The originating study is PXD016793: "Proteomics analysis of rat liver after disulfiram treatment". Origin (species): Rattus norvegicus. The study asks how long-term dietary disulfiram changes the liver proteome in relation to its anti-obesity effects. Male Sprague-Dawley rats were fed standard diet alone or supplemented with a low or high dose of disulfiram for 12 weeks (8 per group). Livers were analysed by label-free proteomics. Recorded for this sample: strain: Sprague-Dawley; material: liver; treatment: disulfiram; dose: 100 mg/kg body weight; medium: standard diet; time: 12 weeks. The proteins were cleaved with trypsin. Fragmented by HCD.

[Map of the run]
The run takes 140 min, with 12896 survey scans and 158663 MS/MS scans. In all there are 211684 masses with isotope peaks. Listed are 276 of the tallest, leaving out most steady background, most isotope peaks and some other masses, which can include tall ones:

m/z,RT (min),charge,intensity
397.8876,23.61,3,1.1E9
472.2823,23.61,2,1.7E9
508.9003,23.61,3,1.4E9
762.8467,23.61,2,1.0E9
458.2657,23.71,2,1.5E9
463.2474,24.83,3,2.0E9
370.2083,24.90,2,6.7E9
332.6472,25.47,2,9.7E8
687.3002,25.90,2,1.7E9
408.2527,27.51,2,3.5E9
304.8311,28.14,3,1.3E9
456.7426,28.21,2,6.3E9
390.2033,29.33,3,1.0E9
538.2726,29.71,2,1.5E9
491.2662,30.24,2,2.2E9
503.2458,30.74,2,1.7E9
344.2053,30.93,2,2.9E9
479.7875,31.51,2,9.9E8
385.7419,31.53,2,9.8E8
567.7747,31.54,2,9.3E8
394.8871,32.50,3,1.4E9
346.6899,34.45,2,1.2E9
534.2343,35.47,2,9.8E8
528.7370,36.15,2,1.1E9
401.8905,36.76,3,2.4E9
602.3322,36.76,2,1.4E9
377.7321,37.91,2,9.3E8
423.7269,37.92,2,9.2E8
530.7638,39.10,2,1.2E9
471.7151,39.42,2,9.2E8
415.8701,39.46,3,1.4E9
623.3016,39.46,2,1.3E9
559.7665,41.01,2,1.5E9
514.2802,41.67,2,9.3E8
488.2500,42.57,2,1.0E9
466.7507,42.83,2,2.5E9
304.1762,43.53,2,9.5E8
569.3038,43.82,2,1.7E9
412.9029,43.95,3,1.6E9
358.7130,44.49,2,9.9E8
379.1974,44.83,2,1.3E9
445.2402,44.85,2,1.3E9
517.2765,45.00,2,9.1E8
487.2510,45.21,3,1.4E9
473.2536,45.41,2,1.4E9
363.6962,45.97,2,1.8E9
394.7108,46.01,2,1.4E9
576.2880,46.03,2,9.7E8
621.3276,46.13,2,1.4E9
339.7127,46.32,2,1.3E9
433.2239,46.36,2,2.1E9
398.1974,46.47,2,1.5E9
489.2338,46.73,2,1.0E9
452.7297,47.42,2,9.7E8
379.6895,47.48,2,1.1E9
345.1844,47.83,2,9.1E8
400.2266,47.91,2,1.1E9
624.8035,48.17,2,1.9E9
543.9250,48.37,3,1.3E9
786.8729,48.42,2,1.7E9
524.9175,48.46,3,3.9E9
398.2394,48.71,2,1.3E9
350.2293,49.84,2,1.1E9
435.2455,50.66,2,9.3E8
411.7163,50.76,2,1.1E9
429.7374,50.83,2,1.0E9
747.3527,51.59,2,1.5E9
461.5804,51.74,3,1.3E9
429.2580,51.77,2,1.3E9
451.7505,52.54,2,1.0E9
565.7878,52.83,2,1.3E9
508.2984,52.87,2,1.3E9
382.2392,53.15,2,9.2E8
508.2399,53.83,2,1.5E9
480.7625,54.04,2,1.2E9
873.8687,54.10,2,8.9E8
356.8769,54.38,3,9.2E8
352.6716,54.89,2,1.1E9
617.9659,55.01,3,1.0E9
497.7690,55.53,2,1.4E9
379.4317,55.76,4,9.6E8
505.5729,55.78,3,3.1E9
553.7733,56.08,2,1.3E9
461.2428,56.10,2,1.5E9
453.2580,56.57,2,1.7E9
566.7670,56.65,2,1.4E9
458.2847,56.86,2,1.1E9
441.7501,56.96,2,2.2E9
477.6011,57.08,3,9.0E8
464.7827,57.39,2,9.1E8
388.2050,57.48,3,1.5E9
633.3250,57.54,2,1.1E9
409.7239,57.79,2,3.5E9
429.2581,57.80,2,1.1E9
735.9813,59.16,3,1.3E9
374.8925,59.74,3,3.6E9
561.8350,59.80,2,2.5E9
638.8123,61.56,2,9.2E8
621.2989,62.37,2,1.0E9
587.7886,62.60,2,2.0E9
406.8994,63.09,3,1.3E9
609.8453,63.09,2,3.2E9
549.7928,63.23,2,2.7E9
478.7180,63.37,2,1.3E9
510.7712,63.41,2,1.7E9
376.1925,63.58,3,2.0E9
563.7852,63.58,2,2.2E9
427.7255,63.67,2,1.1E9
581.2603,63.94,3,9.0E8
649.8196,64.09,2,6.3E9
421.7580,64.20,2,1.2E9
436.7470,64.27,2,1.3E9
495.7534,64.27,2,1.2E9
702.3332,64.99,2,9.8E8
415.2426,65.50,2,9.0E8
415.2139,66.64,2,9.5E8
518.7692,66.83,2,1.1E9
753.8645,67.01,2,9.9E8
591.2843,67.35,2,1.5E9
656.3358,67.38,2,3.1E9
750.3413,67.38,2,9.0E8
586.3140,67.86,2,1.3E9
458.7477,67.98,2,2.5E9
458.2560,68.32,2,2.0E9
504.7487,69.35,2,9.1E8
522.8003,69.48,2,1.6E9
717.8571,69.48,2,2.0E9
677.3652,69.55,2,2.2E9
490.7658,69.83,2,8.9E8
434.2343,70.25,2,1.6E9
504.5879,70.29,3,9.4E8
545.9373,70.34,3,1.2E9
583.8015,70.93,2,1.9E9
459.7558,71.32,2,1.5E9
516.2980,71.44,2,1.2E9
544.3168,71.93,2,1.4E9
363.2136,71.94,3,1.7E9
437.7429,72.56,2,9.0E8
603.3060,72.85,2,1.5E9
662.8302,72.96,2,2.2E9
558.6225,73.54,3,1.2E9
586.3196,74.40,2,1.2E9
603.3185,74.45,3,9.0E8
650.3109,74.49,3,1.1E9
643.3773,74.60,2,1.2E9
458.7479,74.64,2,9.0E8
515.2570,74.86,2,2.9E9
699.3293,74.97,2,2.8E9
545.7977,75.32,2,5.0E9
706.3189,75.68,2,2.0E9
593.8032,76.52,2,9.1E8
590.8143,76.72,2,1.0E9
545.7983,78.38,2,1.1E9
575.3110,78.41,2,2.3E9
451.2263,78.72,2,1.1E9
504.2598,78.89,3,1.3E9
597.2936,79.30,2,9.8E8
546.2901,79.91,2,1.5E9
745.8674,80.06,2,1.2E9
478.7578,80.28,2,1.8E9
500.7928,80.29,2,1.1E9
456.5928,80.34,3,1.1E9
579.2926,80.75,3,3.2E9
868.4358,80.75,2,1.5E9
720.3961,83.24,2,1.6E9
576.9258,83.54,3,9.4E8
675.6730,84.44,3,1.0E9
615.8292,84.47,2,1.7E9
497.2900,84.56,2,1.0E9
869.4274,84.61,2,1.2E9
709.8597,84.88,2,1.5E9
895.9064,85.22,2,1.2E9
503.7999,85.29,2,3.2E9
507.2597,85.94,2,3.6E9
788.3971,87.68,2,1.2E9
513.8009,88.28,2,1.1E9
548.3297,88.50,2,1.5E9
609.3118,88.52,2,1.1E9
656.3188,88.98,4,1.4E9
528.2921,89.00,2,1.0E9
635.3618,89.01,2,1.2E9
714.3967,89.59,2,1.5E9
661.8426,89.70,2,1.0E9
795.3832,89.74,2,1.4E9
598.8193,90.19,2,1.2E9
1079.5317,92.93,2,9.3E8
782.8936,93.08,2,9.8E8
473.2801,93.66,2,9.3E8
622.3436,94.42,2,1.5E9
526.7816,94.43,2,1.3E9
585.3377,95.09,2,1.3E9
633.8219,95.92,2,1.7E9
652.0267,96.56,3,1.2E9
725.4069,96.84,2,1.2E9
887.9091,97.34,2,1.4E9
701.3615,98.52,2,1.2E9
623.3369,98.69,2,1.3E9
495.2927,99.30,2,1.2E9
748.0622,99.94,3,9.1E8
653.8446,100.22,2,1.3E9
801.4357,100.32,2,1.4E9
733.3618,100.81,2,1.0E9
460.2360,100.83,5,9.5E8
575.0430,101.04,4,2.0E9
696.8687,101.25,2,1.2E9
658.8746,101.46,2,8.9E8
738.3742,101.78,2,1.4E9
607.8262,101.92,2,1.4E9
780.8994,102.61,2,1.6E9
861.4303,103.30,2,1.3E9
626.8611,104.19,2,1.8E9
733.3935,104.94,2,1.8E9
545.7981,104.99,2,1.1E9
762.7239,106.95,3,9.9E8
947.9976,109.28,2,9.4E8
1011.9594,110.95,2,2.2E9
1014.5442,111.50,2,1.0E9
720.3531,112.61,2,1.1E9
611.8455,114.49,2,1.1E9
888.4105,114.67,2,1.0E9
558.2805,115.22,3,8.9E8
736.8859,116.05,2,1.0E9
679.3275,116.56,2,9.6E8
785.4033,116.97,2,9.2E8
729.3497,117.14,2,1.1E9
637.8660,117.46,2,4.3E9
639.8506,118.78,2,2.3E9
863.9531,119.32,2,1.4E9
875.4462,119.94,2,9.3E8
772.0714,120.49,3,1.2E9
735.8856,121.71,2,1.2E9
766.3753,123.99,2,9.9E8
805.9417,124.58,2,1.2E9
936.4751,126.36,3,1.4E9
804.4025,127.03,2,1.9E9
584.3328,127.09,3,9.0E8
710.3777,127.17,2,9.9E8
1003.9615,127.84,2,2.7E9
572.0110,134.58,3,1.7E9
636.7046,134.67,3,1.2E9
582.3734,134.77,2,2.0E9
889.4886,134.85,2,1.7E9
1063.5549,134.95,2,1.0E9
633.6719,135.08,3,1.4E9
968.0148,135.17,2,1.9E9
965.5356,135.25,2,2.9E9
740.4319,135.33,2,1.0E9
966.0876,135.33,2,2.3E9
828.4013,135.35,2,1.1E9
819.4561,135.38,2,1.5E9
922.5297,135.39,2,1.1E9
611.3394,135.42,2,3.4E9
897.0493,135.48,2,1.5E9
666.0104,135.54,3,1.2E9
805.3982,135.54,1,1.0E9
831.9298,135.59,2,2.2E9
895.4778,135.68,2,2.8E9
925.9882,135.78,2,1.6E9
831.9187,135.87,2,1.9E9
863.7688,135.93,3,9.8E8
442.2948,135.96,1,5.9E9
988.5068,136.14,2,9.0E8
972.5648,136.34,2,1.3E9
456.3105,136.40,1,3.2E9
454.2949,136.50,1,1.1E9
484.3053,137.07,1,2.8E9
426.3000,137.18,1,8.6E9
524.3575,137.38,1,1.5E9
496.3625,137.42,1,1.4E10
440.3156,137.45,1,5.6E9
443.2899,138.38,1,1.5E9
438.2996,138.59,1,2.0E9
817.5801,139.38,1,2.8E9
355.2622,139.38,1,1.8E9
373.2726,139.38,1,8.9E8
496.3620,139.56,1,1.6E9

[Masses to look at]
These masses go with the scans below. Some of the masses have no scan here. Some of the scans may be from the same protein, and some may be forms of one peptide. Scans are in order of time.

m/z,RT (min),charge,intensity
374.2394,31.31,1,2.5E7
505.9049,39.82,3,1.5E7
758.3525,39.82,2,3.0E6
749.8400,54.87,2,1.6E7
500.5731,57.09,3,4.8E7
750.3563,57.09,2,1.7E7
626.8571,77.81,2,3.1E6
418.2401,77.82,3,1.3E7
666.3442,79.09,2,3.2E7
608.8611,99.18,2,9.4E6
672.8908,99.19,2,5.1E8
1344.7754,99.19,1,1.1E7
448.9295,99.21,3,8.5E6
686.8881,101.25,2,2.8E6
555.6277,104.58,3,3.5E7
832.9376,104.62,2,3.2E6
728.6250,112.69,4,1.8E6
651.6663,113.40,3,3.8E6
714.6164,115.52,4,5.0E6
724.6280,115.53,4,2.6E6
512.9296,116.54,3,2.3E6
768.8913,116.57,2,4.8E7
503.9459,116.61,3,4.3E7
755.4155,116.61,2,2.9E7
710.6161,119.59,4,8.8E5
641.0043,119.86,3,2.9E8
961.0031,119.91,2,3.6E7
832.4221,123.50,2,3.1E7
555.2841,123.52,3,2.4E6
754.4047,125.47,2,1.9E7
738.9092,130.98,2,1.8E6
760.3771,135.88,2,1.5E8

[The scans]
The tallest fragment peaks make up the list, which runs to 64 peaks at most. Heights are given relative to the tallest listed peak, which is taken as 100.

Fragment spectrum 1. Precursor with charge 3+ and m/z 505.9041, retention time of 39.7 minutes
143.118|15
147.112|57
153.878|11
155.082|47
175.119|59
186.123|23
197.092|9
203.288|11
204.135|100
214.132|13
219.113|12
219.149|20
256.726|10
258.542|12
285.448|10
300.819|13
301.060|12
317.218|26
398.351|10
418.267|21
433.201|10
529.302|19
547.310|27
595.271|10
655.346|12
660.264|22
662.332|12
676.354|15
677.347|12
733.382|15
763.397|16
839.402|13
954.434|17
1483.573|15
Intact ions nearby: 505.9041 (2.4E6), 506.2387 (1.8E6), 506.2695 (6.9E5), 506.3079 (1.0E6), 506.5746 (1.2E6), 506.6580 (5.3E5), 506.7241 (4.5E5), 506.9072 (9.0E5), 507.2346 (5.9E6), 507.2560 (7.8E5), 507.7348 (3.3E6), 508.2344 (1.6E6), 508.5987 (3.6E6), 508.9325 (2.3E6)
Matches:
#1 QASM[Oxidation]KDYEETIGK	99%
Source protein: Alpha-aminoadipic semialdehyde dehydrogenase (Aldh7a1, Q64057)
Peak assignments: 147.112 = y1 | 186.123 = y2-H2O | 204.135 = y2 | 317.218 = y3 | 418.267 = y4 | 529.302 = y5-H2O | 547.310 = y5 | 660.264 = b6-NH3 | 676.354 = y6 | 839.402 = y7 | 954.434 = y8

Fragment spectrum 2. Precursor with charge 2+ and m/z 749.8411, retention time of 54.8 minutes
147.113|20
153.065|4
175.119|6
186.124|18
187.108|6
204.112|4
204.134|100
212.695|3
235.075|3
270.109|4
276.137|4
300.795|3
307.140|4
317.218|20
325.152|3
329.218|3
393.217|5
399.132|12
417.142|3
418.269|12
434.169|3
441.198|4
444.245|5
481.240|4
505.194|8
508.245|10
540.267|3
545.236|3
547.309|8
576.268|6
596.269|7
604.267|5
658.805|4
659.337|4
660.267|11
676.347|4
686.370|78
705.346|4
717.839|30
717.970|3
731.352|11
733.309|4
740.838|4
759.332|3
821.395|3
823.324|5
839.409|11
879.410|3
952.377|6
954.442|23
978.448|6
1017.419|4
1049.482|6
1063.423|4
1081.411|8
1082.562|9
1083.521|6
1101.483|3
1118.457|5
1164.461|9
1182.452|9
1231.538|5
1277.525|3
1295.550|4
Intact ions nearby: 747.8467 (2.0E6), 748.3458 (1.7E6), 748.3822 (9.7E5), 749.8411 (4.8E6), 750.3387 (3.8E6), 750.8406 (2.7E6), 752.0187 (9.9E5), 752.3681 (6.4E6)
Compared with scan 1, the neutral mass is about 17.02 Da lighter. Recurring here: scan 1's y1, y2, y3, y4, y5, y6, y7 and y8.
Matches:
#1 [Gln->pyro-Glu]-QASM[Oxidation]KDYEETIGK	99%
Source protein: Alpha-aminoadipic semialdehyde dehydrogenase (Aldh7a1, Q64057)
Peak assignments: 147.113 = y1 | 186.124 = y2-H2O | 187.108 = y2-NH3 | 204.134 = y2 | 235.075 = int. SM[Oxidation] | 270.109 = b3 | 276.137 = int. M[Oxidation]K | 317.218 = y3 | 399.132 = b4-H2O | 417.142 = b4 | 418.269 = y4 | 481.240 = b5-CH4SO | 545.236 = b5 | 547.309 = y5 | 596.269 = b6-CH4SO | 658.805 = y11^2 | 659.337 = y6-NH3 | 660.267 = b6 | 676.347 = y6 | 717.839 = prec-CH4SO^2 | 740.838 = prec-H2O^2 | 759.332 = b7-CH4SO | 821.395 = y7-H2O | 823.324 = b7 | 839.409 = y7 | 952.377 = b8 | 954.442 = y8 | 1017.419 = b9-CH4SO | 1063.423 = b9-H2O | 1081.411 = b9 | 1118.457 = b10-CH4SO | 1164.461 = b10-H2O | 1182.452 = b10 | 1277.525 = b11-H2O | 1295.550 = b11

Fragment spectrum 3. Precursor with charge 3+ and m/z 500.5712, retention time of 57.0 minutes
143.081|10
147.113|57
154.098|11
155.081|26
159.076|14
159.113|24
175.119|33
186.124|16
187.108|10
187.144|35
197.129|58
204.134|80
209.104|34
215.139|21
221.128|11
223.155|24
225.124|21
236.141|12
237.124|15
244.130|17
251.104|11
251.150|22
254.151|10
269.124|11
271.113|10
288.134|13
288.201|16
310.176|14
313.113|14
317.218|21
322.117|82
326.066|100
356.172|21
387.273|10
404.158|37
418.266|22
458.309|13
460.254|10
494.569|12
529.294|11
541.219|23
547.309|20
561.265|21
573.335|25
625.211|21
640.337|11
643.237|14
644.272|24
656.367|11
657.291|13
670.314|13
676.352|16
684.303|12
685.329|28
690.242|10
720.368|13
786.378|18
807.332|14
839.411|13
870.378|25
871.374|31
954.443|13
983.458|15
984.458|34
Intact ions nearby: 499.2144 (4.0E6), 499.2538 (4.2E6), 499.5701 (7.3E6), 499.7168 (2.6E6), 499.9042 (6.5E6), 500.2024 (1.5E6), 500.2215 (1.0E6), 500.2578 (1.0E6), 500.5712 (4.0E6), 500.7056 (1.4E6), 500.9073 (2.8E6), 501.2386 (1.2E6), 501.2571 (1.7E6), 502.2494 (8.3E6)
Against scan 1, the neutral mass is about 16.00 Da lighter. The peaks in common include scan 1's y1, y2, y3, y4, y5, y6, y7 and y8.
Matches:
#1 QASMKDYEETIGK	99%
Source protein: Alpha-aminoadipic semialdehyde dehydrogenase (Aldh7a1, Q64057)
Peak assignments: 147.113 = y1 | 159.113 = y3^2 | 186.124 = y2-H2O | 187.108 = y2-NH3 | 204.134 = y2 | 269.124 = b3-H2O | 317.218 = y3 | 418.266 = y4 | 494.569 = prec-H2O^3 | 529.294 = y5-H2O | 547.309 = y5 | 644.272 = b6-NH3 | 676.352 = y6 | 807.332 = b7-NH3 | 839.411 = y7 | 954.443 = y8

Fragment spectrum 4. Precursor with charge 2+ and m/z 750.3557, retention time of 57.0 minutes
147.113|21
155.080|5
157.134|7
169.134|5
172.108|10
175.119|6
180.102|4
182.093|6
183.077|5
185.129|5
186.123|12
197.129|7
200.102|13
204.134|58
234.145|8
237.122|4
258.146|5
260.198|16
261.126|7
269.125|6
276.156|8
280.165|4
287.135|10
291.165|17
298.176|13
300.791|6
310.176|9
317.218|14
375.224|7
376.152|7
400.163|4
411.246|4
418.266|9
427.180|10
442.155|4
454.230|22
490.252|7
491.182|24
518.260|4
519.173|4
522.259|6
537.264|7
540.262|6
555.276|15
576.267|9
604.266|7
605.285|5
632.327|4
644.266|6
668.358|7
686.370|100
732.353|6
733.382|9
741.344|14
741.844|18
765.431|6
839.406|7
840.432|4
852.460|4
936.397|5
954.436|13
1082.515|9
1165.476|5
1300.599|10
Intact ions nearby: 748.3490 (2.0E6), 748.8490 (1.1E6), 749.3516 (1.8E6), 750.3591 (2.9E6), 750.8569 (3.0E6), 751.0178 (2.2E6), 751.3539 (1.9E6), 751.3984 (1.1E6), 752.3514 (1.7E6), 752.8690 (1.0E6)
The same neutral mass as scan 3, in a different charge state and at about the same time. Shared peaks include scan 3's y1, y2, y3, y4, y7 and y8.
Matches:
#1 QASMKDYEETIGK	99%
Source protein: Alpha-aminoadipic semialdehyde dehydrogenase (Aldh7a1, Q64057)
Peak assignments: 147.113 = y1 | 172.108 = a2 | 182.093 = b2-H2O | 183.077 = b2-NH3 | 186.123 = y2-H2O | 200.102 = b2 | 204.134 = y2 | 269.125 = b3-H2O | 287.135 = b3 | 317.218 = y3 | 400.163 = b4-H2O | 418.266 = y4 | 644.266 = b6-NH3 | 741.344 = prec-H2O^2 | 741.844 = prec-NH3^2 | 839.406 = y7 | 954.436 = y8 | 1165.476 = b10-H2O | 1300.599 = y11

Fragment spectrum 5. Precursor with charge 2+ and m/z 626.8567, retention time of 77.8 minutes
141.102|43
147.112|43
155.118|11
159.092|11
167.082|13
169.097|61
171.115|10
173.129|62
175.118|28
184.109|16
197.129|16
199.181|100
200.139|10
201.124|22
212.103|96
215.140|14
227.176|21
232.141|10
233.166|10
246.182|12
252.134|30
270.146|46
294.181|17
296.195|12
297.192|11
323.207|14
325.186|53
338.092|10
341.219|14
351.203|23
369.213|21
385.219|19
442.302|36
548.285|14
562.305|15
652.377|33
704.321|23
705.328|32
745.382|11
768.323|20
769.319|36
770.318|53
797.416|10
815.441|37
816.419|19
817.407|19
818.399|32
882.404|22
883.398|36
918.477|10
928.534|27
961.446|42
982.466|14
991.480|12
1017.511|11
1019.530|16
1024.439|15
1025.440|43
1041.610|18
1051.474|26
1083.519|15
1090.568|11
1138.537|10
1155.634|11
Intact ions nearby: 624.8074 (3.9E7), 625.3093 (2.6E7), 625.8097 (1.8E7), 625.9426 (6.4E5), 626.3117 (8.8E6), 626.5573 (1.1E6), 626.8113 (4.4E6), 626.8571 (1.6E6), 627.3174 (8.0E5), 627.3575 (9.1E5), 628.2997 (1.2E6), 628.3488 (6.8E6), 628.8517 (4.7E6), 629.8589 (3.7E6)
Matches:
#1 PNILYGPLHTK	99%
Source protein: Alpha-aminoadipic semialdehyde dehydrogenase (Aldh7a1, Q64057)
Peak assignments: 147.112 = y1 | 184.109 = a2 | 212.103 = b2 | 297.192 = a3 | 325.186 = b3 | 341.219 = int. NIL | 385.219 = y3 | 652.377 = y6 | 815.441 = y7 | 1041.610 = y9

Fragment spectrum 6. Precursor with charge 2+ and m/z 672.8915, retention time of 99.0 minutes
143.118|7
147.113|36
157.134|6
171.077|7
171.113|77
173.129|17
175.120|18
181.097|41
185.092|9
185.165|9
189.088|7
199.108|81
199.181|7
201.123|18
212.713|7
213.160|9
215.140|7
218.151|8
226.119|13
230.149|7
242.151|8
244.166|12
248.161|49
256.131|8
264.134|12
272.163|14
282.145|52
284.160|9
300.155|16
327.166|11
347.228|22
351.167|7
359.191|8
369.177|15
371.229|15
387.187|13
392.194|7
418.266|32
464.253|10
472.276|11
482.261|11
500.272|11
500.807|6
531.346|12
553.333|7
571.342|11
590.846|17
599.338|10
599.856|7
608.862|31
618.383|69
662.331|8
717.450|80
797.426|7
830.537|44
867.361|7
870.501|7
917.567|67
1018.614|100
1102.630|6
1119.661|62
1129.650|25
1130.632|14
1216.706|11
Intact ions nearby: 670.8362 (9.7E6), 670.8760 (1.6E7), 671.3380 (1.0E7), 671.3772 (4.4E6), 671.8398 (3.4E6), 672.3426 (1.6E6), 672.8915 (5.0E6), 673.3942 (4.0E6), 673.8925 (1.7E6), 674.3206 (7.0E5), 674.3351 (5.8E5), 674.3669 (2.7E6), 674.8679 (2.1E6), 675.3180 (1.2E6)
Matches:
#1 GAPTTSLVSIAVTK	99%
Source protein: Alpha-aminoadipic semialdehyde dehydrogenase (Aldh7a1, Q64057)
Peak assignments: 143.118 = int. AV-CO | 147.113 = y1 | 171.077 = int. TS-H2O | 171.113 = int. AV | 173.129 = int. SL-CO | 181.097 = int. PT-H2O | 185.165 = int. LV-CO | 189.088 = int. TS | 199.108 = int. PT | 201.123 = int. SL | 213.160 = int. LV | 226.119 = b3 | 230.149 = y2-H2O | 248.161 = y2 | 272.163 = int. SIA | 282.145 = int. PTT-H2O | 300.155 = int. PTT | 327.166 = b4 | 347.228 = y3 | 371.229 = int. VSIA | 387.187 = int. PTTS | 418.266 = y4 | 500.272 = int. PTTSL | 500.807 = y10-H2O^2 | 531.346 = y5 | 599.338 = int. PTTSLV | 599.856 = y12-H2O^2 | 608.862 = y12^2 | 618.383 = y6 | 717.450 = y7 | 830.537 = y8 | 917.567 = y9 | 1018.614 = y10 | 1102.630 = y11-NH3 | 1119.661 = y11 | 1216.706 = y12

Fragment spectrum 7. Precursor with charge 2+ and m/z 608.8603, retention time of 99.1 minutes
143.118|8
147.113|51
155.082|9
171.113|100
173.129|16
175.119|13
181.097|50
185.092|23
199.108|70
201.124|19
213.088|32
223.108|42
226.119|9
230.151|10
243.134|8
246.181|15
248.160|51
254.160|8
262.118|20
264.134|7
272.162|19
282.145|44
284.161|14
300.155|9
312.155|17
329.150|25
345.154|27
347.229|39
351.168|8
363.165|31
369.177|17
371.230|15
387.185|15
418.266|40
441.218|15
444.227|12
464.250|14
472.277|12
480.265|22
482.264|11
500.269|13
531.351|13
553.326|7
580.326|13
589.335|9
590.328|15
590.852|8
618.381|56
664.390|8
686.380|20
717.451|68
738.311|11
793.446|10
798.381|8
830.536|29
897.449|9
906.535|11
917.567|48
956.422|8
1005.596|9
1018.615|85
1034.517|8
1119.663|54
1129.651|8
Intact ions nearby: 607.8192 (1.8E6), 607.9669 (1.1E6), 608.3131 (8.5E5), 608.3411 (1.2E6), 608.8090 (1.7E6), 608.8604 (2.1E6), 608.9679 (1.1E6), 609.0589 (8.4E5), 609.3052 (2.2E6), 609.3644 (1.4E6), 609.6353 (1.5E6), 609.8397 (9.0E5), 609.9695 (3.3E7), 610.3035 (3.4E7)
Compared with scan 6, this peptide measures about 128.06 Da lighter. The two peak together, so the shorter may have broken off the longer in the ion source. The peaks in common include that scan's y4, y5, y6, y7, y8, y9, y10 and y11. Shifted by that mass: scan 6's b4 to 199.108 (b2 here).
Matches:
#1 PTTSLVSIAVTK	99%
Source protein: Alpha-aminoadipic semialdehyde dehydrogenase (Aldh7a1, Q64057)
Peak assignments: 147.113 = y1 | 171.113 = a2 | 173.129 = int. SL-CO | 181.097 = b2-H2O | 199.108 = b2 | 201.124 = int. SL | 230.151 = y2-H2O | 248.160 = y2 | 272.162 = a3 | 282.145 = b3-H2O | 300.155 = b3 | 347.229 = y3 | 369.177 = b4-H2O | 371.230 = int. VSIA | 387.185 = b4 | 418.266 = y4 | 472.277 = a5 | 482.264 = b5-H2O | 500.269 = b5 | 531.351 = y5 | 618.381 = y6 | 717.451 = y7 | 830.536 = y8 | 917.567 = y9 | 1018.615 = y10 | 1119.663 = y11

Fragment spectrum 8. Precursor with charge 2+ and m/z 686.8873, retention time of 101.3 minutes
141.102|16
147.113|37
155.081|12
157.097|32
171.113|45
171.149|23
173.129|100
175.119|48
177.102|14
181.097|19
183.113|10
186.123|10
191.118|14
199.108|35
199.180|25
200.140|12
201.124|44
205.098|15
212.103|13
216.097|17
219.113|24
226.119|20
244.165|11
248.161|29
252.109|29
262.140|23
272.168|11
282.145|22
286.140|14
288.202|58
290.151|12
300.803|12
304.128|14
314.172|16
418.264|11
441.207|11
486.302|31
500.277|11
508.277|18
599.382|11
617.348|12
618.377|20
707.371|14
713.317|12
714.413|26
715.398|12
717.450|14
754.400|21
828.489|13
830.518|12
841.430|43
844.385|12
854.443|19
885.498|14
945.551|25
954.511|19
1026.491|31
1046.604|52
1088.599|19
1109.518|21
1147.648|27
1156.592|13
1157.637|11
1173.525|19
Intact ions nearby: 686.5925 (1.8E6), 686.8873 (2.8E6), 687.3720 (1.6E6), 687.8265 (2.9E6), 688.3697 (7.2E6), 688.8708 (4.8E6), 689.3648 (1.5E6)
Relative to scan 6, the neutral mass is about 27.99 Da heavier. Recurring here: that scan's b3, y1, y2, y4, y6 and y7. Moved by the same mass: scan 6's y9 to 945.551, y10 to 1046.604, y11 to 1147.648.
Matches:
#1 GAPTTS[Formyl]LVSIAVTK	85%
Source protein: Alpha-aminoadipic semialdehyde dehydrogenase (Aldh7a1, Q64057)
Peak assignments: 147.113 = y1 | 226.119 = b3 | 248.161 = y2 | 418.264 = y4 | 618.377 = y6 | 717.450 = y7 | 945.551 = y9 | 1046.604 = y10 | 1147.648 = y11

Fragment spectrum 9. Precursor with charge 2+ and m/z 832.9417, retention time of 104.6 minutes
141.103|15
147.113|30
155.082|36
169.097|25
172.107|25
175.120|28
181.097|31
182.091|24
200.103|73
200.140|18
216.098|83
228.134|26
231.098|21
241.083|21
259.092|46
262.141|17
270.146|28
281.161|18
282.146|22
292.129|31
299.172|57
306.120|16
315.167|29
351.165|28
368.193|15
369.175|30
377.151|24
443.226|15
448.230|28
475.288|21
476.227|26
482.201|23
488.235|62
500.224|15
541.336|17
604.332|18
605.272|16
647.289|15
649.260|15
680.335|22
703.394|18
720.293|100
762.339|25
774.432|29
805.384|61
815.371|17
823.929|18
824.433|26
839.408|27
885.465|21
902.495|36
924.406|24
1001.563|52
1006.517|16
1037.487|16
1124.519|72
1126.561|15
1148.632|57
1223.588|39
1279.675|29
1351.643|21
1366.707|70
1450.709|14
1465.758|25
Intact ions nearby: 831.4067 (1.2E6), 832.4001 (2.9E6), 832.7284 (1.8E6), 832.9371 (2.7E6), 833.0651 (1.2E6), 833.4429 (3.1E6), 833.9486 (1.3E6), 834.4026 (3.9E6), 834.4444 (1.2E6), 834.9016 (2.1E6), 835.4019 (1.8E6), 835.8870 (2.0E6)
Matches:
#1 QAVSMFVQAVEEAKK	99%
Source protein: Alpha-aminoadipic semialdehyde dehydrogenase (Aldh7a1, Q64057)
Peak assignments: 147.113 = y1 | 172.107 = a2 | 182.091 = b2-H2O | 200.103 = b2 | 281.161 = b3-H2O | 282.146 = b3-NH3 | 299.172 = b3 | 368.193 = b4-H2O | 369.175 = b4-NH3 | 475.288 = y4 | 500.224 = b5-NH3 | 604.332 = y5 | 647.289 = b6-NH3 | 703.394 = y6 | 774.432 = y7 | 823.929 = prec-H2O^2 | 824.433 = prec-NH3^2 | 885.465 = y8-NH3 | 902.495 = y8 | 1001.563 = y9 | 1148.632 = y10 | 1279.675 = y11 | 1366.707 = y12 | 1465.758 = y13
Likely also present: SQVQVSLEDYINDR (2+), giving 175.120 = y1 | 216.098 = b2 | 315.167 = b3 | 443.226 = b4 | 680.335 = y5 | 924.406 = y7 | 1037.487 = y8 | 1124.519 = y9 | 1223.588 = y10 | 1351.643 = y11 | 1450.709 = y12

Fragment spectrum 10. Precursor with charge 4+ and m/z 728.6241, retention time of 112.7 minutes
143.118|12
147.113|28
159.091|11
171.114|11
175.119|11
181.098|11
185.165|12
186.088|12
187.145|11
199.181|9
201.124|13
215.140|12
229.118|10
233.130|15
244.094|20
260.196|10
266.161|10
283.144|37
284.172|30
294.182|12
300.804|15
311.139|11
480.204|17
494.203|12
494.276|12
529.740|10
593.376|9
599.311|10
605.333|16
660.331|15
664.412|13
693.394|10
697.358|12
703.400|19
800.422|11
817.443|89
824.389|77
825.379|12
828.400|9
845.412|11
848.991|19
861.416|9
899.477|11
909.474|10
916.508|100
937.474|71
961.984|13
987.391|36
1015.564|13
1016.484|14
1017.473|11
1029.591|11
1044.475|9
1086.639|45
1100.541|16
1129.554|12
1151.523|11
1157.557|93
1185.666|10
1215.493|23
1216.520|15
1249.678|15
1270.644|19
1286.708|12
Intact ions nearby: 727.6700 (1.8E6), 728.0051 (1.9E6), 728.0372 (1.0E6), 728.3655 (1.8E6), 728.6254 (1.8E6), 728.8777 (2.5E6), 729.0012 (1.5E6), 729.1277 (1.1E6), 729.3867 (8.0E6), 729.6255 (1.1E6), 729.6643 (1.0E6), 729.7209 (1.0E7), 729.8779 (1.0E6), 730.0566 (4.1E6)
Matches:
#1 VM[Oxidation]DH[Carbamidomethyl]PGNYVEPTIVTGLVHDAPIVHK	25%
#2 [Carbamidomethyl]-VMDHP[Oxidation]GNYVEPTIVTGLVHDAPIVHK	5%
Source protein: Alpha-aminoadipic semialdehyde dehydrogenase (Aldh7a1, Q64057), if the peptide is right
Peak assignments, assuming the first: 147.113 = y1 | 266.161 = y2-H2O | 284.172 = y2 | 494.203 = b8^2 | 593.376 = y5 | 664.412 = y6 | 693.394 = y13^2 | 848.991 = y16^2 | 899.477 = y8-NH3 | 916.508 = y8 | 987.391 = b8 | 1015.564 = y9 | 1151.523 = b21-NH3^2 | 1185.666 = y11 | 1215.493 = b10 | 1286.708 = y12

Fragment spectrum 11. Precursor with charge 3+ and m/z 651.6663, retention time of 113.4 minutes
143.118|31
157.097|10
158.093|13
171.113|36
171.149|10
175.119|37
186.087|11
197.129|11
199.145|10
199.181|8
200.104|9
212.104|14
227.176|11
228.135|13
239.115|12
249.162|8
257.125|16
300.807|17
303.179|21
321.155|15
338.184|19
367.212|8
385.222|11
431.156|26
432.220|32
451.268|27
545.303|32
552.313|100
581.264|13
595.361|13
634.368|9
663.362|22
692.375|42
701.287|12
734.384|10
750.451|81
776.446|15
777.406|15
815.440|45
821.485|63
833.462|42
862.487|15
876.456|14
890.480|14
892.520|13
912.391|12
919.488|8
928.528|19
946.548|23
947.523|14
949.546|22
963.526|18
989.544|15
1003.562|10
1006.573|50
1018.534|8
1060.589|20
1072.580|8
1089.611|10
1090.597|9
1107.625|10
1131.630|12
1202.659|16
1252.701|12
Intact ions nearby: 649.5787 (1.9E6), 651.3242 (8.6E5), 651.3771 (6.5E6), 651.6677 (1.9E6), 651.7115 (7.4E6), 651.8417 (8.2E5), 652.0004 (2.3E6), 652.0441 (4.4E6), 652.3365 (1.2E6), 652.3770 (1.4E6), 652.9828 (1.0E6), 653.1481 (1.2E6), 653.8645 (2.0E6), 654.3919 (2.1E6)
Matches:
#1 VGNPW[Dioxidation]DPNILYGPLHTK	30%
Source protein: Alpha-aminoadipic semialdehyde dehydrogenase (Aldh7a1, Q64057), if the peptide is right
Peak assignments: 157.097 = b2 | 367.212 = y3-H2O | 385.222 = y3 | 595.361 = y5 | 634.368 = y6-H2O | 701.287 = b6 | 815.440 = y7 | 912.391 = b8 | 928.528 = y8 | 1252.701 = y11

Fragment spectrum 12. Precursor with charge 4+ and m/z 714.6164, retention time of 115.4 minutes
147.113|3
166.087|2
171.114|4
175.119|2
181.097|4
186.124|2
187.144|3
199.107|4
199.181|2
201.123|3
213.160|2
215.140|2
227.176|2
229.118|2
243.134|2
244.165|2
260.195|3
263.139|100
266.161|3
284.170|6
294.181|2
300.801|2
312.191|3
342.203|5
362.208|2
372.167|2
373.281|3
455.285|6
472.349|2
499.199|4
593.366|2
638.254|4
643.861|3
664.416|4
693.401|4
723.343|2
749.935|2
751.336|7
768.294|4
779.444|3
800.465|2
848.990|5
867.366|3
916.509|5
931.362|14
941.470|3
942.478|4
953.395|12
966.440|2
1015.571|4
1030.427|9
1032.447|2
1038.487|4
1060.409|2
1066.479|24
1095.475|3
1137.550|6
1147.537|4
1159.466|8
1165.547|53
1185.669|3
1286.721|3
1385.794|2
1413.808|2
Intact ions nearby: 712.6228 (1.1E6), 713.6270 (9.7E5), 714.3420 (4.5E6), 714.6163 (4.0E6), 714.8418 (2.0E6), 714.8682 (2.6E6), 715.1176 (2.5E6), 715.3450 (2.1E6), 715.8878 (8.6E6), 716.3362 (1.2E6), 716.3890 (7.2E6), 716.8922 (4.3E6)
Matches:
#1 VM[Oxidation]DHPGN[Deamidated]YVEPTIVTGLVHDAPIVHK	85%
#2 VMDHP[Oxidation]GN[Deamidated]YVEPTIVTGLVHDAPIVHK	10%
Source protein: Alpha-aminoadipic semialdehyde dehydrogenase (Aldh7a1, Q64057)
Peak assignments, assuming the first: 147.113 = y1 | 266.161 = y2-H2O | 284.170 = y2 | 294.181 = int. PTI-H2O | 312.191 = int. PTI | 499.199 = b4 | 593.366 = y5 | 643.861 = y12^2 | 664.416 = y6 | 693.401 = y13^2 | 749.935 = y14^2 | 768.294 = b7 | 779.444 = y7 | 800.465 = y15^2 | 848.990 = y16^2 | 867.366 = b8-CH4SO | 916.509 = y8 | 931.362 = b8 | 1015.571 = y9 | 1030.427 = b9 | 1095.475 = b10-CH4SO | 1159.466 = b10 | 1185.669 = y11 | 1286.721 = y12 | 1385.794 = y13

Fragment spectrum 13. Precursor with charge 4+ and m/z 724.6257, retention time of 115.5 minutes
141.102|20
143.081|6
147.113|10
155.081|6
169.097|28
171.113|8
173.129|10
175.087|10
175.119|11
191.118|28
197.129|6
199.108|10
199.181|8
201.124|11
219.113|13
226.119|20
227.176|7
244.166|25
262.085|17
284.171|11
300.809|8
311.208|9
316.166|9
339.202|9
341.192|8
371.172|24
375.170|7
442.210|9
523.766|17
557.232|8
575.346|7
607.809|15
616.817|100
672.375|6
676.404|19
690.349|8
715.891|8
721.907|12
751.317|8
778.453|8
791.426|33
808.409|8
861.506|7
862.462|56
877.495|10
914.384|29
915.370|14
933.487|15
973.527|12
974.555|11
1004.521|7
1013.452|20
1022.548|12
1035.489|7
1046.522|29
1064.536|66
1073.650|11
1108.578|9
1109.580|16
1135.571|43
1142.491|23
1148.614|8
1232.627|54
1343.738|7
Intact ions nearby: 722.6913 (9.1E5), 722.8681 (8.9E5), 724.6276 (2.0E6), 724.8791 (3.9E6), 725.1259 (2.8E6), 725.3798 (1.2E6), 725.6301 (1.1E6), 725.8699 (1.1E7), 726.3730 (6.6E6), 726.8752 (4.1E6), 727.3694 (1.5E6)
Matches:
#1 VMDHPGNYVEPTIVTGLVH[Carbamidomethyl]DAPIVHK	20%
#2 VMDHPGNYVEPTIVTGLVHDAPIVH[Carbamidomethyl]K	15%
Source protein: Alpha-aminoadipic semialdehyde dehydrogenase (Aldh7a1, Q64057), if the peptide is right
Peak assignments, assuming the first: 147.113 = y1 | 284.171 = y2 | 672.375 = y12^2 | 721.907 = y13^2 | 751.317 = b7 | 778.453 = y14^2 | 877.495 = y16^2 | 914.384 = b8 | 973.527 = y8 | 1013.452 = b9 | 1142.491 = b10 | 1343.738 = y12

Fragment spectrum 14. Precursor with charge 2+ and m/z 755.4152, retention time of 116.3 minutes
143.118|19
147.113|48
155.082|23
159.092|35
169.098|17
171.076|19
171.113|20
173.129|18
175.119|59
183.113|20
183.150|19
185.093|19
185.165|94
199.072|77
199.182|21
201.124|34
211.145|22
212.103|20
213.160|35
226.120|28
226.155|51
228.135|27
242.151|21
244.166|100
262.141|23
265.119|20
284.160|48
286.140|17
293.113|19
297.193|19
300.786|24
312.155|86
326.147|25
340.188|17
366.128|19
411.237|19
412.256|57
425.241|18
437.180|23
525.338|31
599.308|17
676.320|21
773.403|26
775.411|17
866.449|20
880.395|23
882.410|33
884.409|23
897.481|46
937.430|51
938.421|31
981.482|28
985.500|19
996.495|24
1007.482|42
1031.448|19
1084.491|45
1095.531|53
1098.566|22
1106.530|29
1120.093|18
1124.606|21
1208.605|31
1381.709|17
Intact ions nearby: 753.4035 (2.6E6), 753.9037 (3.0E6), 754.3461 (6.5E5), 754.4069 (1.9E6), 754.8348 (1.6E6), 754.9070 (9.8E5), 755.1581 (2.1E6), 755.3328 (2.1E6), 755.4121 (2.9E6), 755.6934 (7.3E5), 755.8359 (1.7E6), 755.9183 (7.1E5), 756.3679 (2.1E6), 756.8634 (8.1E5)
Matches:
#1 KAWNIWADIPAPK	99%
Source protein: Alpha-aminoadipic semialdehyde dehydrogenase (Aldh7a1, Q64057)
Peak assignments: 147.113 = y1 | 159.092 = imm W | 183.113 = b2-NH3 | 226.155 = y2-H2O | 244.166 = y2 | 297.193 = y3-H2O | 412.256 = y4 | 525.338 = y5 | 897.481 = y8 | 985.500 = b8 | 1098.566 = b9 | 1124.606 = y10 | 1381.709 = y12

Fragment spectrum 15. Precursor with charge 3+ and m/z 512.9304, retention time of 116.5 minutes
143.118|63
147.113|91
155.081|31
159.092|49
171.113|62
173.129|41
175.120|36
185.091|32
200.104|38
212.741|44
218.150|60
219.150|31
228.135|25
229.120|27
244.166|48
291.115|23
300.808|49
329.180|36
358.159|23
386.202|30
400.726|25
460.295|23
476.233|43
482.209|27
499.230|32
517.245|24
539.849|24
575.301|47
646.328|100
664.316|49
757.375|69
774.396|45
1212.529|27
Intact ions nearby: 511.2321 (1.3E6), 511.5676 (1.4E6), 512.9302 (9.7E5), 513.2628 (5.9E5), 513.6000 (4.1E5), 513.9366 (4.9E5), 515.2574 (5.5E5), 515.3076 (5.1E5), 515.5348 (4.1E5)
Relative to scan 9, this peptide measures about 128.10 Da lighter. The peaks in common include that scan's b2 and y1. Shifted by that mass: scan 9's y5 to 476.233 (y4 here), y6 to 575.301 (y5 here), y7 to 646.328 (y6 here), y8 to 774.396 (y7 here).
Matches:
#1 QAVSMFVQAVEEAK	99%
Source protein: Alpha-aminoadipic semialdehyde dehydrogenase (Aldh7a1, Q64057)
Peak assignments: 143.118 = int. AV-CO | 147.113 = y1 | 171.113 = int. AV | 200.104 = b2 | 218.150 = y2 | 228.135 = int. VQ | 229.120 = int. VE | 329.180 = y3-H2O | 358.159 = int. VEE | 386.202 = b4 | 476.233 = y4 | 499.230 = b5-H2O | 517.245 = b5 | 575.301 = y5 | 646.328 = y6 | 664.316 = b6 | 757.375 = y7-NH3 | 774.396 = y7

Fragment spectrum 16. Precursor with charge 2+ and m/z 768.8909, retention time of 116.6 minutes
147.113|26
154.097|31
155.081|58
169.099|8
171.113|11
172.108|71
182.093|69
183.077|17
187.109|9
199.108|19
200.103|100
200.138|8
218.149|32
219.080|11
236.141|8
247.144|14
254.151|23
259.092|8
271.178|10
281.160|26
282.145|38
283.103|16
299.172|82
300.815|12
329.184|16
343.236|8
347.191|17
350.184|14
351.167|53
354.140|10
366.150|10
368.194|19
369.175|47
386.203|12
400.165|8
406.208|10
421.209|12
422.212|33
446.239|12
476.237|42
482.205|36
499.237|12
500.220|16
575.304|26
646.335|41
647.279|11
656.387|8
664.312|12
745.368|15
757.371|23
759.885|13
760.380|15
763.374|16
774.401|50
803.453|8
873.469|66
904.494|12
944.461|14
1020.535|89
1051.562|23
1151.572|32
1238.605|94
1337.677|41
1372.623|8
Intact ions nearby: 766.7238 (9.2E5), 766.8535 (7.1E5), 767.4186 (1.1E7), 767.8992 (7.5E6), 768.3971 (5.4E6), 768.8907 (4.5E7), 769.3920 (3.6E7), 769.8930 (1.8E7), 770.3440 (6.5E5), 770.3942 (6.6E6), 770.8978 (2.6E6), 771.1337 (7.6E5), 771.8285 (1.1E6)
Same neutral mass as scan 15, at another charge and at about the same time. The peaks in common include scan 15's b4, b6, y1, y2, y4, y5, y6 and y7.
Matches:
#1 QAVSMFVQAVEEAK	99%
Source protein: Alpha-aminoadipic semialdehyde dehydrogenase (Aldh7a1, Q64057)
Peak assignments: 147.113 = y1 | 169.099 = int. VS-H2O | 171.113 = int. AV | 172.108 = a2 | 182.093 = b2-H2O | 183.077 = b2-NH3 | 187.109 = int. VS | 200.103 = b2 | 200.138 = y2-H2O | 218.149 = y2 | 219.080 = int. SM | 247.144 = int. FV | 259.092 = int. EE | 271.178 = a3 | 281.160 = b3-H2O | 282.145 = b3-NH3 | 299.172 = b3 | 329.184 = y3-H2O | 347.191 = y3 | 366.150 = int. SMF | 368.194 = b4-H2O | 369.175 = b4-NH3 | 386.203 = b4 | 446.239 = int. FVQA | 476.237 = y4 | 499.237 = b5-H2O | 500.220 = b5-NH3 | 575.304 = y5 | 646.335 = y6 | 647.279 = b6-NH3 | 664.312 = b6 | 745.368 = b7-H2O | 757.371 = y7-NH3 | 759.885 = prec-H2O^2 | 760.380 = prec-NH3^2 | 763.374 = b7 | 774.401 = y7 | 873.469 = y8 | 944.461 = b9-H2O | 1020.535 = y9 | 1151.572 = y10 | 1238.605 = y11 | 1337.677 = y12

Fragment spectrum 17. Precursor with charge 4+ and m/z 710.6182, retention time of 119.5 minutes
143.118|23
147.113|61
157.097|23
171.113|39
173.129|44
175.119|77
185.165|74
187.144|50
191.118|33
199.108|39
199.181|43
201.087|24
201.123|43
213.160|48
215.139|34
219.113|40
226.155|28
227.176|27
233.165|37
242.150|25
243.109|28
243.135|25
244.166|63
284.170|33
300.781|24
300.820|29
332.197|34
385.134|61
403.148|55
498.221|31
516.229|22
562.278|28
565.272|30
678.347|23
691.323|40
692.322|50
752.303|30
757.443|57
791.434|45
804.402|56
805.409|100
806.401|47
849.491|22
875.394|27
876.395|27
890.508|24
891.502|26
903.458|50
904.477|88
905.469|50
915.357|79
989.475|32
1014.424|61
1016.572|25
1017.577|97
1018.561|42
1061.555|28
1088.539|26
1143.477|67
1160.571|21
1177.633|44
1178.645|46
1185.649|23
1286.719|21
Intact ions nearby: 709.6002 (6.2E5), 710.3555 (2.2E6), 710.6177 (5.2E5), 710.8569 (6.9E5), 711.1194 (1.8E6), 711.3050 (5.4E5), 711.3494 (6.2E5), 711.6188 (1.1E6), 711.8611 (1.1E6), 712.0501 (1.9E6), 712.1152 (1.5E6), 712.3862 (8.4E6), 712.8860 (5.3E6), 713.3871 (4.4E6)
Compared with scan 12, the neutral mass is about 15.99 Da lighter. Shared peaks include scan 12's y1, y2 and y12. Shifted by that mass: scan 12's b7 to 752.303, b8 to 915.357, b9 to 1014.424, b10 to 1143.477.
Matches:
#1 VMDHPGN[Deamidated]YVEPTIVTGLVHDAPIVHK	70%
Source protein: Alpha-aminoadipic semialdehyde dehydrogenase (Aldh7a1, Q64057), if the peptide is right
Peak assignments: 147.113 = y1 | 284.170 = y2 | 752.303 = b7 | 915.357 = b8 | 1014.424 = b9 | 1088.539 = b20^2 | 1143.477 = b10 | 1286.719 = y12

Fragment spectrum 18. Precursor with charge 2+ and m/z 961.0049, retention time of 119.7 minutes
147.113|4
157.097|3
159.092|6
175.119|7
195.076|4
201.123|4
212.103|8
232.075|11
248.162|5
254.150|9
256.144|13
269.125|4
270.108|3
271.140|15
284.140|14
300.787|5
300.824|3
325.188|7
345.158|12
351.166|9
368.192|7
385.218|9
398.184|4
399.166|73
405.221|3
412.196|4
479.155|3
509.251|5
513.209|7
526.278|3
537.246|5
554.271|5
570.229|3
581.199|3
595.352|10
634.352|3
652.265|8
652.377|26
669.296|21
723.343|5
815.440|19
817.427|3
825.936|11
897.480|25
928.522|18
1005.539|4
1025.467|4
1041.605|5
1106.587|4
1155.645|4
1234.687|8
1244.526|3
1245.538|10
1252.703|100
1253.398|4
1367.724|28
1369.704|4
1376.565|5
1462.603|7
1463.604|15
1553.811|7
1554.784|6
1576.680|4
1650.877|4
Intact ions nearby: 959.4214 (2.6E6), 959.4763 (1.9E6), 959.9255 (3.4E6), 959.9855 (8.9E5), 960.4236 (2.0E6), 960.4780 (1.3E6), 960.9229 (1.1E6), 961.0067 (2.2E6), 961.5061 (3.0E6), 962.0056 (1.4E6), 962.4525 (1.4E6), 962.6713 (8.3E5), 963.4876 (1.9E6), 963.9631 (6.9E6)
Against scan 5, this peptide measures about 668.30 Da heavier. The peaks in common include that scan's y1, y3, y6, y7 and y9.
Matches:
#1 VGNPWDPNILYGPLHTK	99%
Source protein: Alpha-aminoadipic semialdehyde dehydrogenase (Aldh7a1, Q64057)
Peak assignments: 147.113 = y1 | 157.097 = b2 | 159.092 = imm W | 212.103 = int. NP | 248.162 = y2 | 256.144 = int. PW-CO | 269.125 = int. GNP | 271.140 = b3 | 284.140 = int. PW | 325.188 = int. PNI | 351.166 = b4-NH3 | 368.192 = b4 | 385.218 = y3 | 398.184 = int. NPW | 399.166 = int. PWD | 405.221 = int. GPLH | 513.209 = int. NPWD | 526.278 = a5 | 537.246 = b5-NH3 | 554.271 = b5 | 595.352 = y5 | 652.265 = b6-NH3 | 652.377 = y6 | 669.296 = b6 | 723.343 = int. PWDPNI | 815.440 = y7 | 817.427 = y14-NH3^2 | 825.936 = y14^2 | 928.522 = y8 | 1041.605 = y9 | 1155.645 = y10 | 1234.687 = y11-H2O | 1252.703 = y11 | 1367.724 = y12 | 1553.811 = y13 | 1650.877 = y14

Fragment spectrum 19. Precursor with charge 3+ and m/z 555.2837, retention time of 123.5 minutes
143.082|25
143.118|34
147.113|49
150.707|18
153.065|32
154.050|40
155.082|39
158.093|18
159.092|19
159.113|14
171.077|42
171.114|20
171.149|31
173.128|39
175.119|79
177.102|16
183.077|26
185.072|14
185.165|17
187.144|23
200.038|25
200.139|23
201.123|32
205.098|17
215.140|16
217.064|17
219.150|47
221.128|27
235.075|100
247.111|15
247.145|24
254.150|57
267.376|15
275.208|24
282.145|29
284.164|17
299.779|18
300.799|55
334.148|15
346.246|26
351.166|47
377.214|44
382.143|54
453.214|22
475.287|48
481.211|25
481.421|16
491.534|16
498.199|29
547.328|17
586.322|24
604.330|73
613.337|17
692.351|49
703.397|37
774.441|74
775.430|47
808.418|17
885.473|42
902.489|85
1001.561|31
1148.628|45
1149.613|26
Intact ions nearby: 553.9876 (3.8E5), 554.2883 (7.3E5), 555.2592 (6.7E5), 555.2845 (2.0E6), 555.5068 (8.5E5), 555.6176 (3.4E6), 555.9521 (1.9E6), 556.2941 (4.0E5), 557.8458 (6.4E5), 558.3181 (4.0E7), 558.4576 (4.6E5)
Against scan 9, the neutral mass is about 1.04 Da lighter. The peaks in common include scan 9's y1, y4, y5, y6, y7, y8, y9 and y10.
Matches:
#1 [Gln->pyro-Glu]-QAVSM[Oxidation]FVQAVEEAKK	99%
Source protein: Alpha-aminoadipic semialdehyde dehydrogenase (Aldh7a1, Q64057)
Peak assignments: 147.113 = y1 | 155.082 = a2 | 183.077 = b2 | 254.150 = a3 | 275.208 = y2 | 282.145 = b3 | 346.246 = y3 | 351.166 = b4-H2O | 382.143 = int. SM[Oxidation]F | 475.287 = y4 | 481.211 = int. VSM[Oxidation]F | 498.199 = b5-H2O | 586.322 = y5-H2O | 604.330 = y5 | 703.397 = y6 | 774.441 = y7 | 885.473 = y8-NH3 | 902.489 = y8 | 1001.561 = y9 | 1148.628 = y10

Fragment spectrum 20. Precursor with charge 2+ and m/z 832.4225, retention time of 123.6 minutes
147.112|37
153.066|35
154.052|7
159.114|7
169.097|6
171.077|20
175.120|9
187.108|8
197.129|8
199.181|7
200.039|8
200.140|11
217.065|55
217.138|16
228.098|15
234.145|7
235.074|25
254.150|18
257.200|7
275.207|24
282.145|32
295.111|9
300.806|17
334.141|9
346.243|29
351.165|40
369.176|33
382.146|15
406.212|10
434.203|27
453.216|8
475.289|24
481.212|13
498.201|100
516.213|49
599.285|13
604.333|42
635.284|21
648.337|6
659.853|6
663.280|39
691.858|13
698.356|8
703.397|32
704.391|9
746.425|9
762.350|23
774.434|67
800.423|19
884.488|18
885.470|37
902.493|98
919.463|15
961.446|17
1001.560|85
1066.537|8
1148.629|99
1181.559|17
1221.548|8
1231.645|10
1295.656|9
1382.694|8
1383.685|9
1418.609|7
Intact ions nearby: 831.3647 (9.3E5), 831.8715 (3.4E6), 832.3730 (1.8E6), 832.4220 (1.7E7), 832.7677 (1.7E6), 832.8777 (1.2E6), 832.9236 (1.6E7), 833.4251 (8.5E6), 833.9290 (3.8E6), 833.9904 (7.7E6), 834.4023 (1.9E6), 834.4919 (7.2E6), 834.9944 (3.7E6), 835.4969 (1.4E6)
Same neutral mass as scan 19, at another charge and at about the same time. The peaks in common include scan 19's y3, y4, y5, y6, y7, y8, y9 and y10.
Matches:
#1 [Gln->pyro-Glu]-QAVSM[Oxidation]FVQAVEEAKK	99%
Source protein: Alpha-aminoadipic semialdehyde dehydrogenase (Aldh7a1, Q64057)
Peak assignments: 147.112 = y1 | 159.114 = int. VS-CO | 169.097 = int. VS-H2O | 187.108 = int. VS | 200.140 = int. AK | 217.065 = int. SM[Oxidation]-H2O | 235.074 = int. SM[Oxidation] | 254.150 = a3 | 275.207 = y2 | 282.145 = b3 | 295.111 = int. M[Oxidation]F | 334.141 = int. VSM[Oxidation] | 346.243 = y3 | 351.165 = b4-H2O | 369.176 = b4 | 382.146 = int. SM[Oxidation]F | 475.289 = y4 | 481.212 = int. VSM[Oxidation]F | 498.201 = b5-H2O | 516.213 = b5 | 599.285 = b6-CH4SO | 604.333 = y5 | 635.284 = a6 | 648.337 = y11^2 | 659.853 = y12-CH4SO^2 | 663.280 = b6 | 691.858 = y12^2 | 703.397 = y6 | 762.350 = b7 | 774.434 = y7 | 800.423 = prec-CH4SO^2 | 884.488 = y8-H2O | 885.470 = y8-NH3 | 902.493 = y8 | 961.446 = b9 | 1001.560 = y9 | 1148.629 = y10 | 1295.656 = y11 | 1382.694 = y12

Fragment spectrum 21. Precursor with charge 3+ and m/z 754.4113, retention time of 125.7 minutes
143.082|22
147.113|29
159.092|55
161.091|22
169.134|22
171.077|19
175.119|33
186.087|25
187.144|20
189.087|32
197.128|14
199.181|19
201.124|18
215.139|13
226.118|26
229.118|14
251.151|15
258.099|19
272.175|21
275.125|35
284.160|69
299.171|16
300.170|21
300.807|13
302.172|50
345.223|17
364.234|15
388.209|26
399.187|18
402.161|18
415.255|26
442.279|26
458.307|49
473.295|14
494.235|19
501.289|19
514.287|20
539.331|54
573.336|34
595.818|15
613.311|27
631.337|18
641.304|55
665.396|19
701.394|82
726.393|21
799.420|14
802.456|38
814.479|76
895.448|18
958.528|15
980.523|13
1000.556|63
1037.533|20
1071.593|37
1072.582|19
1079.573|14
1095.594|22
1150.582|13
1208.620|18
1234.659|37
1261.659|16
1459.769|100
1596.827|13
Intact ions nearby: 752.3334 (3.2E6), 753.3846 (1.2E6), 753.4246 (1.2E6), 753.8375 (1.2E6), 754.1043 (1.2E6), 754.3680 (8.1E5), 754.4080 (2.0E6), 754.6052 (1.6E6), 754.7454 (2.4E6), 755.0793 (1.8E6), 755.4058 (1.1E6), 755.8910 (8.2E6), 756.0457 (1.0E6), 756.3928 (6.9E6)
Matches:
#1 STLLIHHPQYAWLQDLGLR	99%
Source protein: Alpha-aminoadipic semialdehyde dehydrogenase (Aldh7a1, Q64057)
Peak assignments: 159.092 = imm W | 161.091 = a2 | 171.077 = b2-H2O | 175.119 = y1 | 187.144 = int. TL-CO | 189.087 = b2 | 197.128 = int. TL-H2O | 201.124 = int. DL-CO | 215.139 = int. TL | 226.118 = int. PQ | 229.118 = int. DL | 251.151 = int. IH | 272.175 = int. WL-CO | 275.125 = int. HH | 284.160 = b3-H2O | 300.170 = int. WL | 302.172 = b3 | 345.223 = y3 | 364.234 = int. LIH | 388.209 = int. IHH | 415.255 = b4 | 458.307 = y4 | 501.289 = int. LIHH | 514.287 = b9^2 | 573.336 = y5 | 595.818 = b10^2 | 631.337 = b11^2 | 665.396 = b6 | 701.394 = y6 | 802.456 = b7 | 814.479 = y7 | 980.523 = y16^2 | 1000.556 = y8 | 1071.593 = y9 | 1234.659 = y10 | 1261.659 = b11 | 1459.769 = y12 | 1596.827 = y13

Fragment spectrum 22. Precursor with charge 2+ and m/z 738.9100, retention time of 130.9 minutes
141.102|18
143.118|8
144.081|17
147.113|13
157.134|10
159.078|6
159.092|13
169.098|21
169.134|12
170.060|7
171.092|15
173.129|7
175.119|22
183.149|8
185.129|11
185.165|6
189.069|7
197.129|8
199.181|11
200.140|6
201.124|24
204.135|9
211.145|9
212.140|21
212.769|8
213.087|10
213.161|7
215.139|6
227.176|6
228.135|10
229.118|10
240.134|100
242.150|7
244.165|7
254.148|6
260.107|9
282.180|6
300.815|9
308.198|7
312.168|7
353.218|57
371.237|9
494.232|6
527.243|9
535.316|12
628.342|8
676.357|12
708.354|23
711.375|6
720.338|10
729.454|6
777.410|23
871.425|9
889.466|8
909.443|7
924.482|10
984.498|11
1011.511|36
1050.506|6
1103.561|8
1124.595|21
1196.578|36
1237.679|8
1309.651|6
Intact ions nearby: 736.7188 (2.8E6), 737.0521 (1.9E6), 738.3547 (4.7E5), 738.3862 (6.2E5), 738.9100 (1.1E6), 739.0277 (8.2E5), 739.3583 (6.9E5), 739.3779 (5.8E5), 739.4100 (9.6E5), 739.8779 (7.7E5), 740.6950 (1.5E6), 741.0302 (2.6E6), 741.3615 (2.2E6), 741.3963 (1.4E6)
Matches:
#1 [Delta:H(2)C(2)]-VNLLSFTGSTQVGK	85%
Source protein: Alpha-aminoadipic semialdehyde dehydrogenase (Aldh7a1, Q64057)
Peak assignments: 147.113 = y1 | 204.135 = y2 | 212.140 = a2 | 240.134 = b2 | 353.218 = b3 | 676.357 = y7 | 777.410 = y8 | 924.482 = y9 | 1011.511 = y10 | 1124.595 = y11 | 1237.679 = y12

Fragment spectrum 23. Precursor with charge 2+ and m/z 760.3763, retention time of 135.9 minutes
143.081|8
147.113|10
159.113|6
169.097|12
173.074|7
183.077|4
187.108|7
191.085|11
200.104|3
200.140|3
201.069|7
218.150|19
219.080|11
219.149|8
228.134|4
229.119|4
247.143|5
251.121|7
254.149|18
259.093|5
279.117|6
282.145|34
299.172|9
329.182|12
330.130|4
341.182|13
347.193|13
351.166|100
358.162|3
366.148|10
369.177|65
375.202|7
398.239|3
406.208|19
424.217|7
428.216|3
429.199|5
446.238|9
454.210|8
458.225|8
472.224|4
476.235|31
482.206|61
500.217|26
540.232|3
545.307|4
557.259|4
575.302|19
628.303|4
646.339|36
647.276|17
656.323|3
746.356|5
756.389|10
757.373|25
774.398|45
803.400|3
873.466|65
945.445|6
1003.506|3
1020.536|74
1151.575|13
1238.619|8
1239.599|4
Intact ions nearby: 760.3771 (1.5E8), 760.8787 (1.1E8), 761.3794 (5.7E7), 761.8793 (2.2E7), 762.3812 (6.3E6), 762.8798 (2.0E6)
Compared with scan 16, the neutral mass is about 17.03 Da lighter. The peaks in common include scan 16's y4, y5, y6, y7, y8, y9, y10 and y11. Shifted by that mass: scan 16's b2 to 183.077, b3 to 282.145, b4 to 369.177, b7 to 746.356.
Matches:
#1 [Gln->pyro-Glu]-QAVSMFVQAVEEAK	99%
Source protein: Alpha-aminoadipic semialdehyde dehydrogenase (Aldh7a1, Q64057)
Peak assignments: 147.113 = y1 | 159.113 = int. VS-CO | 169.097 = int. VS-H2O | 183.077 = b2 | 187.108 = int. VS | 191.085 = int. SM-CO | 200.104 = int. QA | 200.140 = y2-H2O | 201.069 = int. SM-H2O | 218.150 = y2 | 219.080 = int. SM | 219.149 = int. FV-CO | 228.134 = int. VQ | 229.119 = int. VE | 247.143 = int. FV | 251.121 = int. MF-CO | 254.149 = a3 | 259.093 = int. EE | 279.117 = int. MF | 282.145 = b3 | 299.172 = int. VQA | 329.182 = y3-H2O | 330.130 = int. EEA | 341.182 = a4 | 347.193 = y3 | 351.166 = b4-H2O | 358.162 = int. VEE | 366.148 = int. SMF | 369.177 = b4 | 375.202 = int. FVQ | 398.239 = int. VQAV | 428.216 = int. QAVE | 429.199 = int. AVEE | 446.238 = int. FVQA | 458.225 = y4-H2O | 472.224 = a5 | 476.235 = y4 | 482.206 = b5-H2O | 500.217 = b5 | 575.302 = y5 | 646.339 = y6 | 746.356 = b7 | 756.389 = y7-H2O | 757.373 = y7-NH3 | 774.398 = y7 | 873.466 = y8 | 945.445 = b9 | 1003.506 = y9-NH3 | 1020.536 = y9 | 1151.575 = y10 | 1238.619 = y11

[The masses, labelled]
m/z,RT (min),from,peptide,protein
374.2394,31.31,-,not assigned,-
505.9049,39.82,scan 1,QASM[Oxidation]KDYEETIGK,Aldh7a1
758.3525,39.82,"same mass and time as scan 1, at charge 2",QASM[Oxidation]KDYEETIGK,Aldh7a1
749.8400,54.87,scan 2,[Gln->pyro-Glu]-QASM[Oxidation]KDYEETIGK,Aldh7a1
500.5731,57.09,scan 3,QASMKDYEETIGK,Aldh7a1
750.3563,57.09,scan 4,QASMKDYEETIGK,Aldh7a1
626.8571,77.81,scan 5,PNILYGPLHTK,Aldh7a1
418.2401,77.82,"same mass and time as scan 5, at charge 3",PNILYGPLHTK,Aldh7a1
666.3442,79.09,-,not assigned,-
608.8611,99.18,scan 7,PTTSLVSIAVTK,Aldh7a1
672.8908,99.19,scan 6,GAPTTSLVSIAVTK,Aldh7a1
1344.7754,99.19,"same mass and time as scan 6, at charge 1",GAPTTSLVSIAVTK,Aldh7a1
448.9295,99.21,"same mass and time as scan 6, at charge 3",GAPTTSLVSIAVTK,Aldh7a1
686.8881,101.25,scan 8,GAPTTS[Formyl]LVSIAVTK,Aldh7a1
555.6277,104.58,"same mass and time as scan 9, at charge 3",QAVSMFVQAVEEAKK,Aldh7a1
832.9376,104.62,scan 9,QAVSMFVQAVEEAKK,Aldh7a1
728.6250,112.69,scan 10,VM[Oxidation]DH[Carbamidomethyl]PGNYVEPTIVTGLVHDAPIVHK (only a guess),"Aldh7a1, if the peptide is right"
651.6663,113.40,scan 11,VGNPW[Dioxidation]DPNILYGPLHTK (only a guess),"Aldh7a1, if the peptide is right"
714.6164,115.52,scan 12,VM[Oxidation]DHPGN[Deamidated]YVEPTIVTGLVHDAPIVHK (site uncertain),Aldh7a1
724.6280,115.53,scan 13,VMDHPGNYVEPTIVTGLVH[Carbamidomethyl]DAPIVHK (only a guess),"Aldh7a1, if the peptide is right"
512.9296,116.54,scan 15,QAVSMFVQAVEEAK,Aldh7a1
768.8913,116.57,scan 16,QAVSMFVQAVEEAK,Aldh7a1
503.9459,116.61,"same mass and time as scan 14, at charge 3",KAWNIWADIPAPK,Aldh7a1
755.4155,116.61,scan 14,KAWNIWADIPAPK,Aldh7a1
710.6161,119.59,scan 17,VMDHPGN[Deamidated]YVEPTIVTGLVHDAPIVHK (uncertain),"Aldh7a1, if the peptide is right"
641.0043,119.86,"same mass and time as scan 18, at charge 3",VGNPWDPNILYGPLHTK,Aldh7a1
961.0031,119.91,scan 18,VGNPWDPNILYGPLHTK,Aldh7a1
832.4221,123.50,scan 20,[Gln->pyro-Glu]-QAVSM[Oxidation]FVQAVEEAKK,Aldh7a1
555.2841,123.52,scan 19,[Gln->pyro-Glu]-QAVSM[Oxidation]FVQAVEEAKK,Aldh7a1
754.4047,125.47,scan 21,STLLIHHPQYAWLQDLGLR,Aldh7a1
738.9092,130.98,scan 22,[Delta:H(2)C(2)]-VNLLSFTGSTQVGK,Aldh7a1
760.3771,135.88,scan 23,[Gln->pyro-Glu]-QAVSMFVQAVEEAK,Aldh7a1

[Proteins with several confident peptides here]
- Scans 1, 2, 3, 4, 5, 6, 7, 8, 9, 12, 14, 15, 16, 18, 19, 20, 21, 22 and 23: 11 peptides of Alpha-aminoadipic semialdehyde dehydrogenase (Aldh7a1, Q64057). These scans cover residues 30-48, 82-94, 97-109, 219-232, 267-280, 359-390 and 401-426 of its 539 residues. Scans 10, 11, 13 and 17 may belong here too.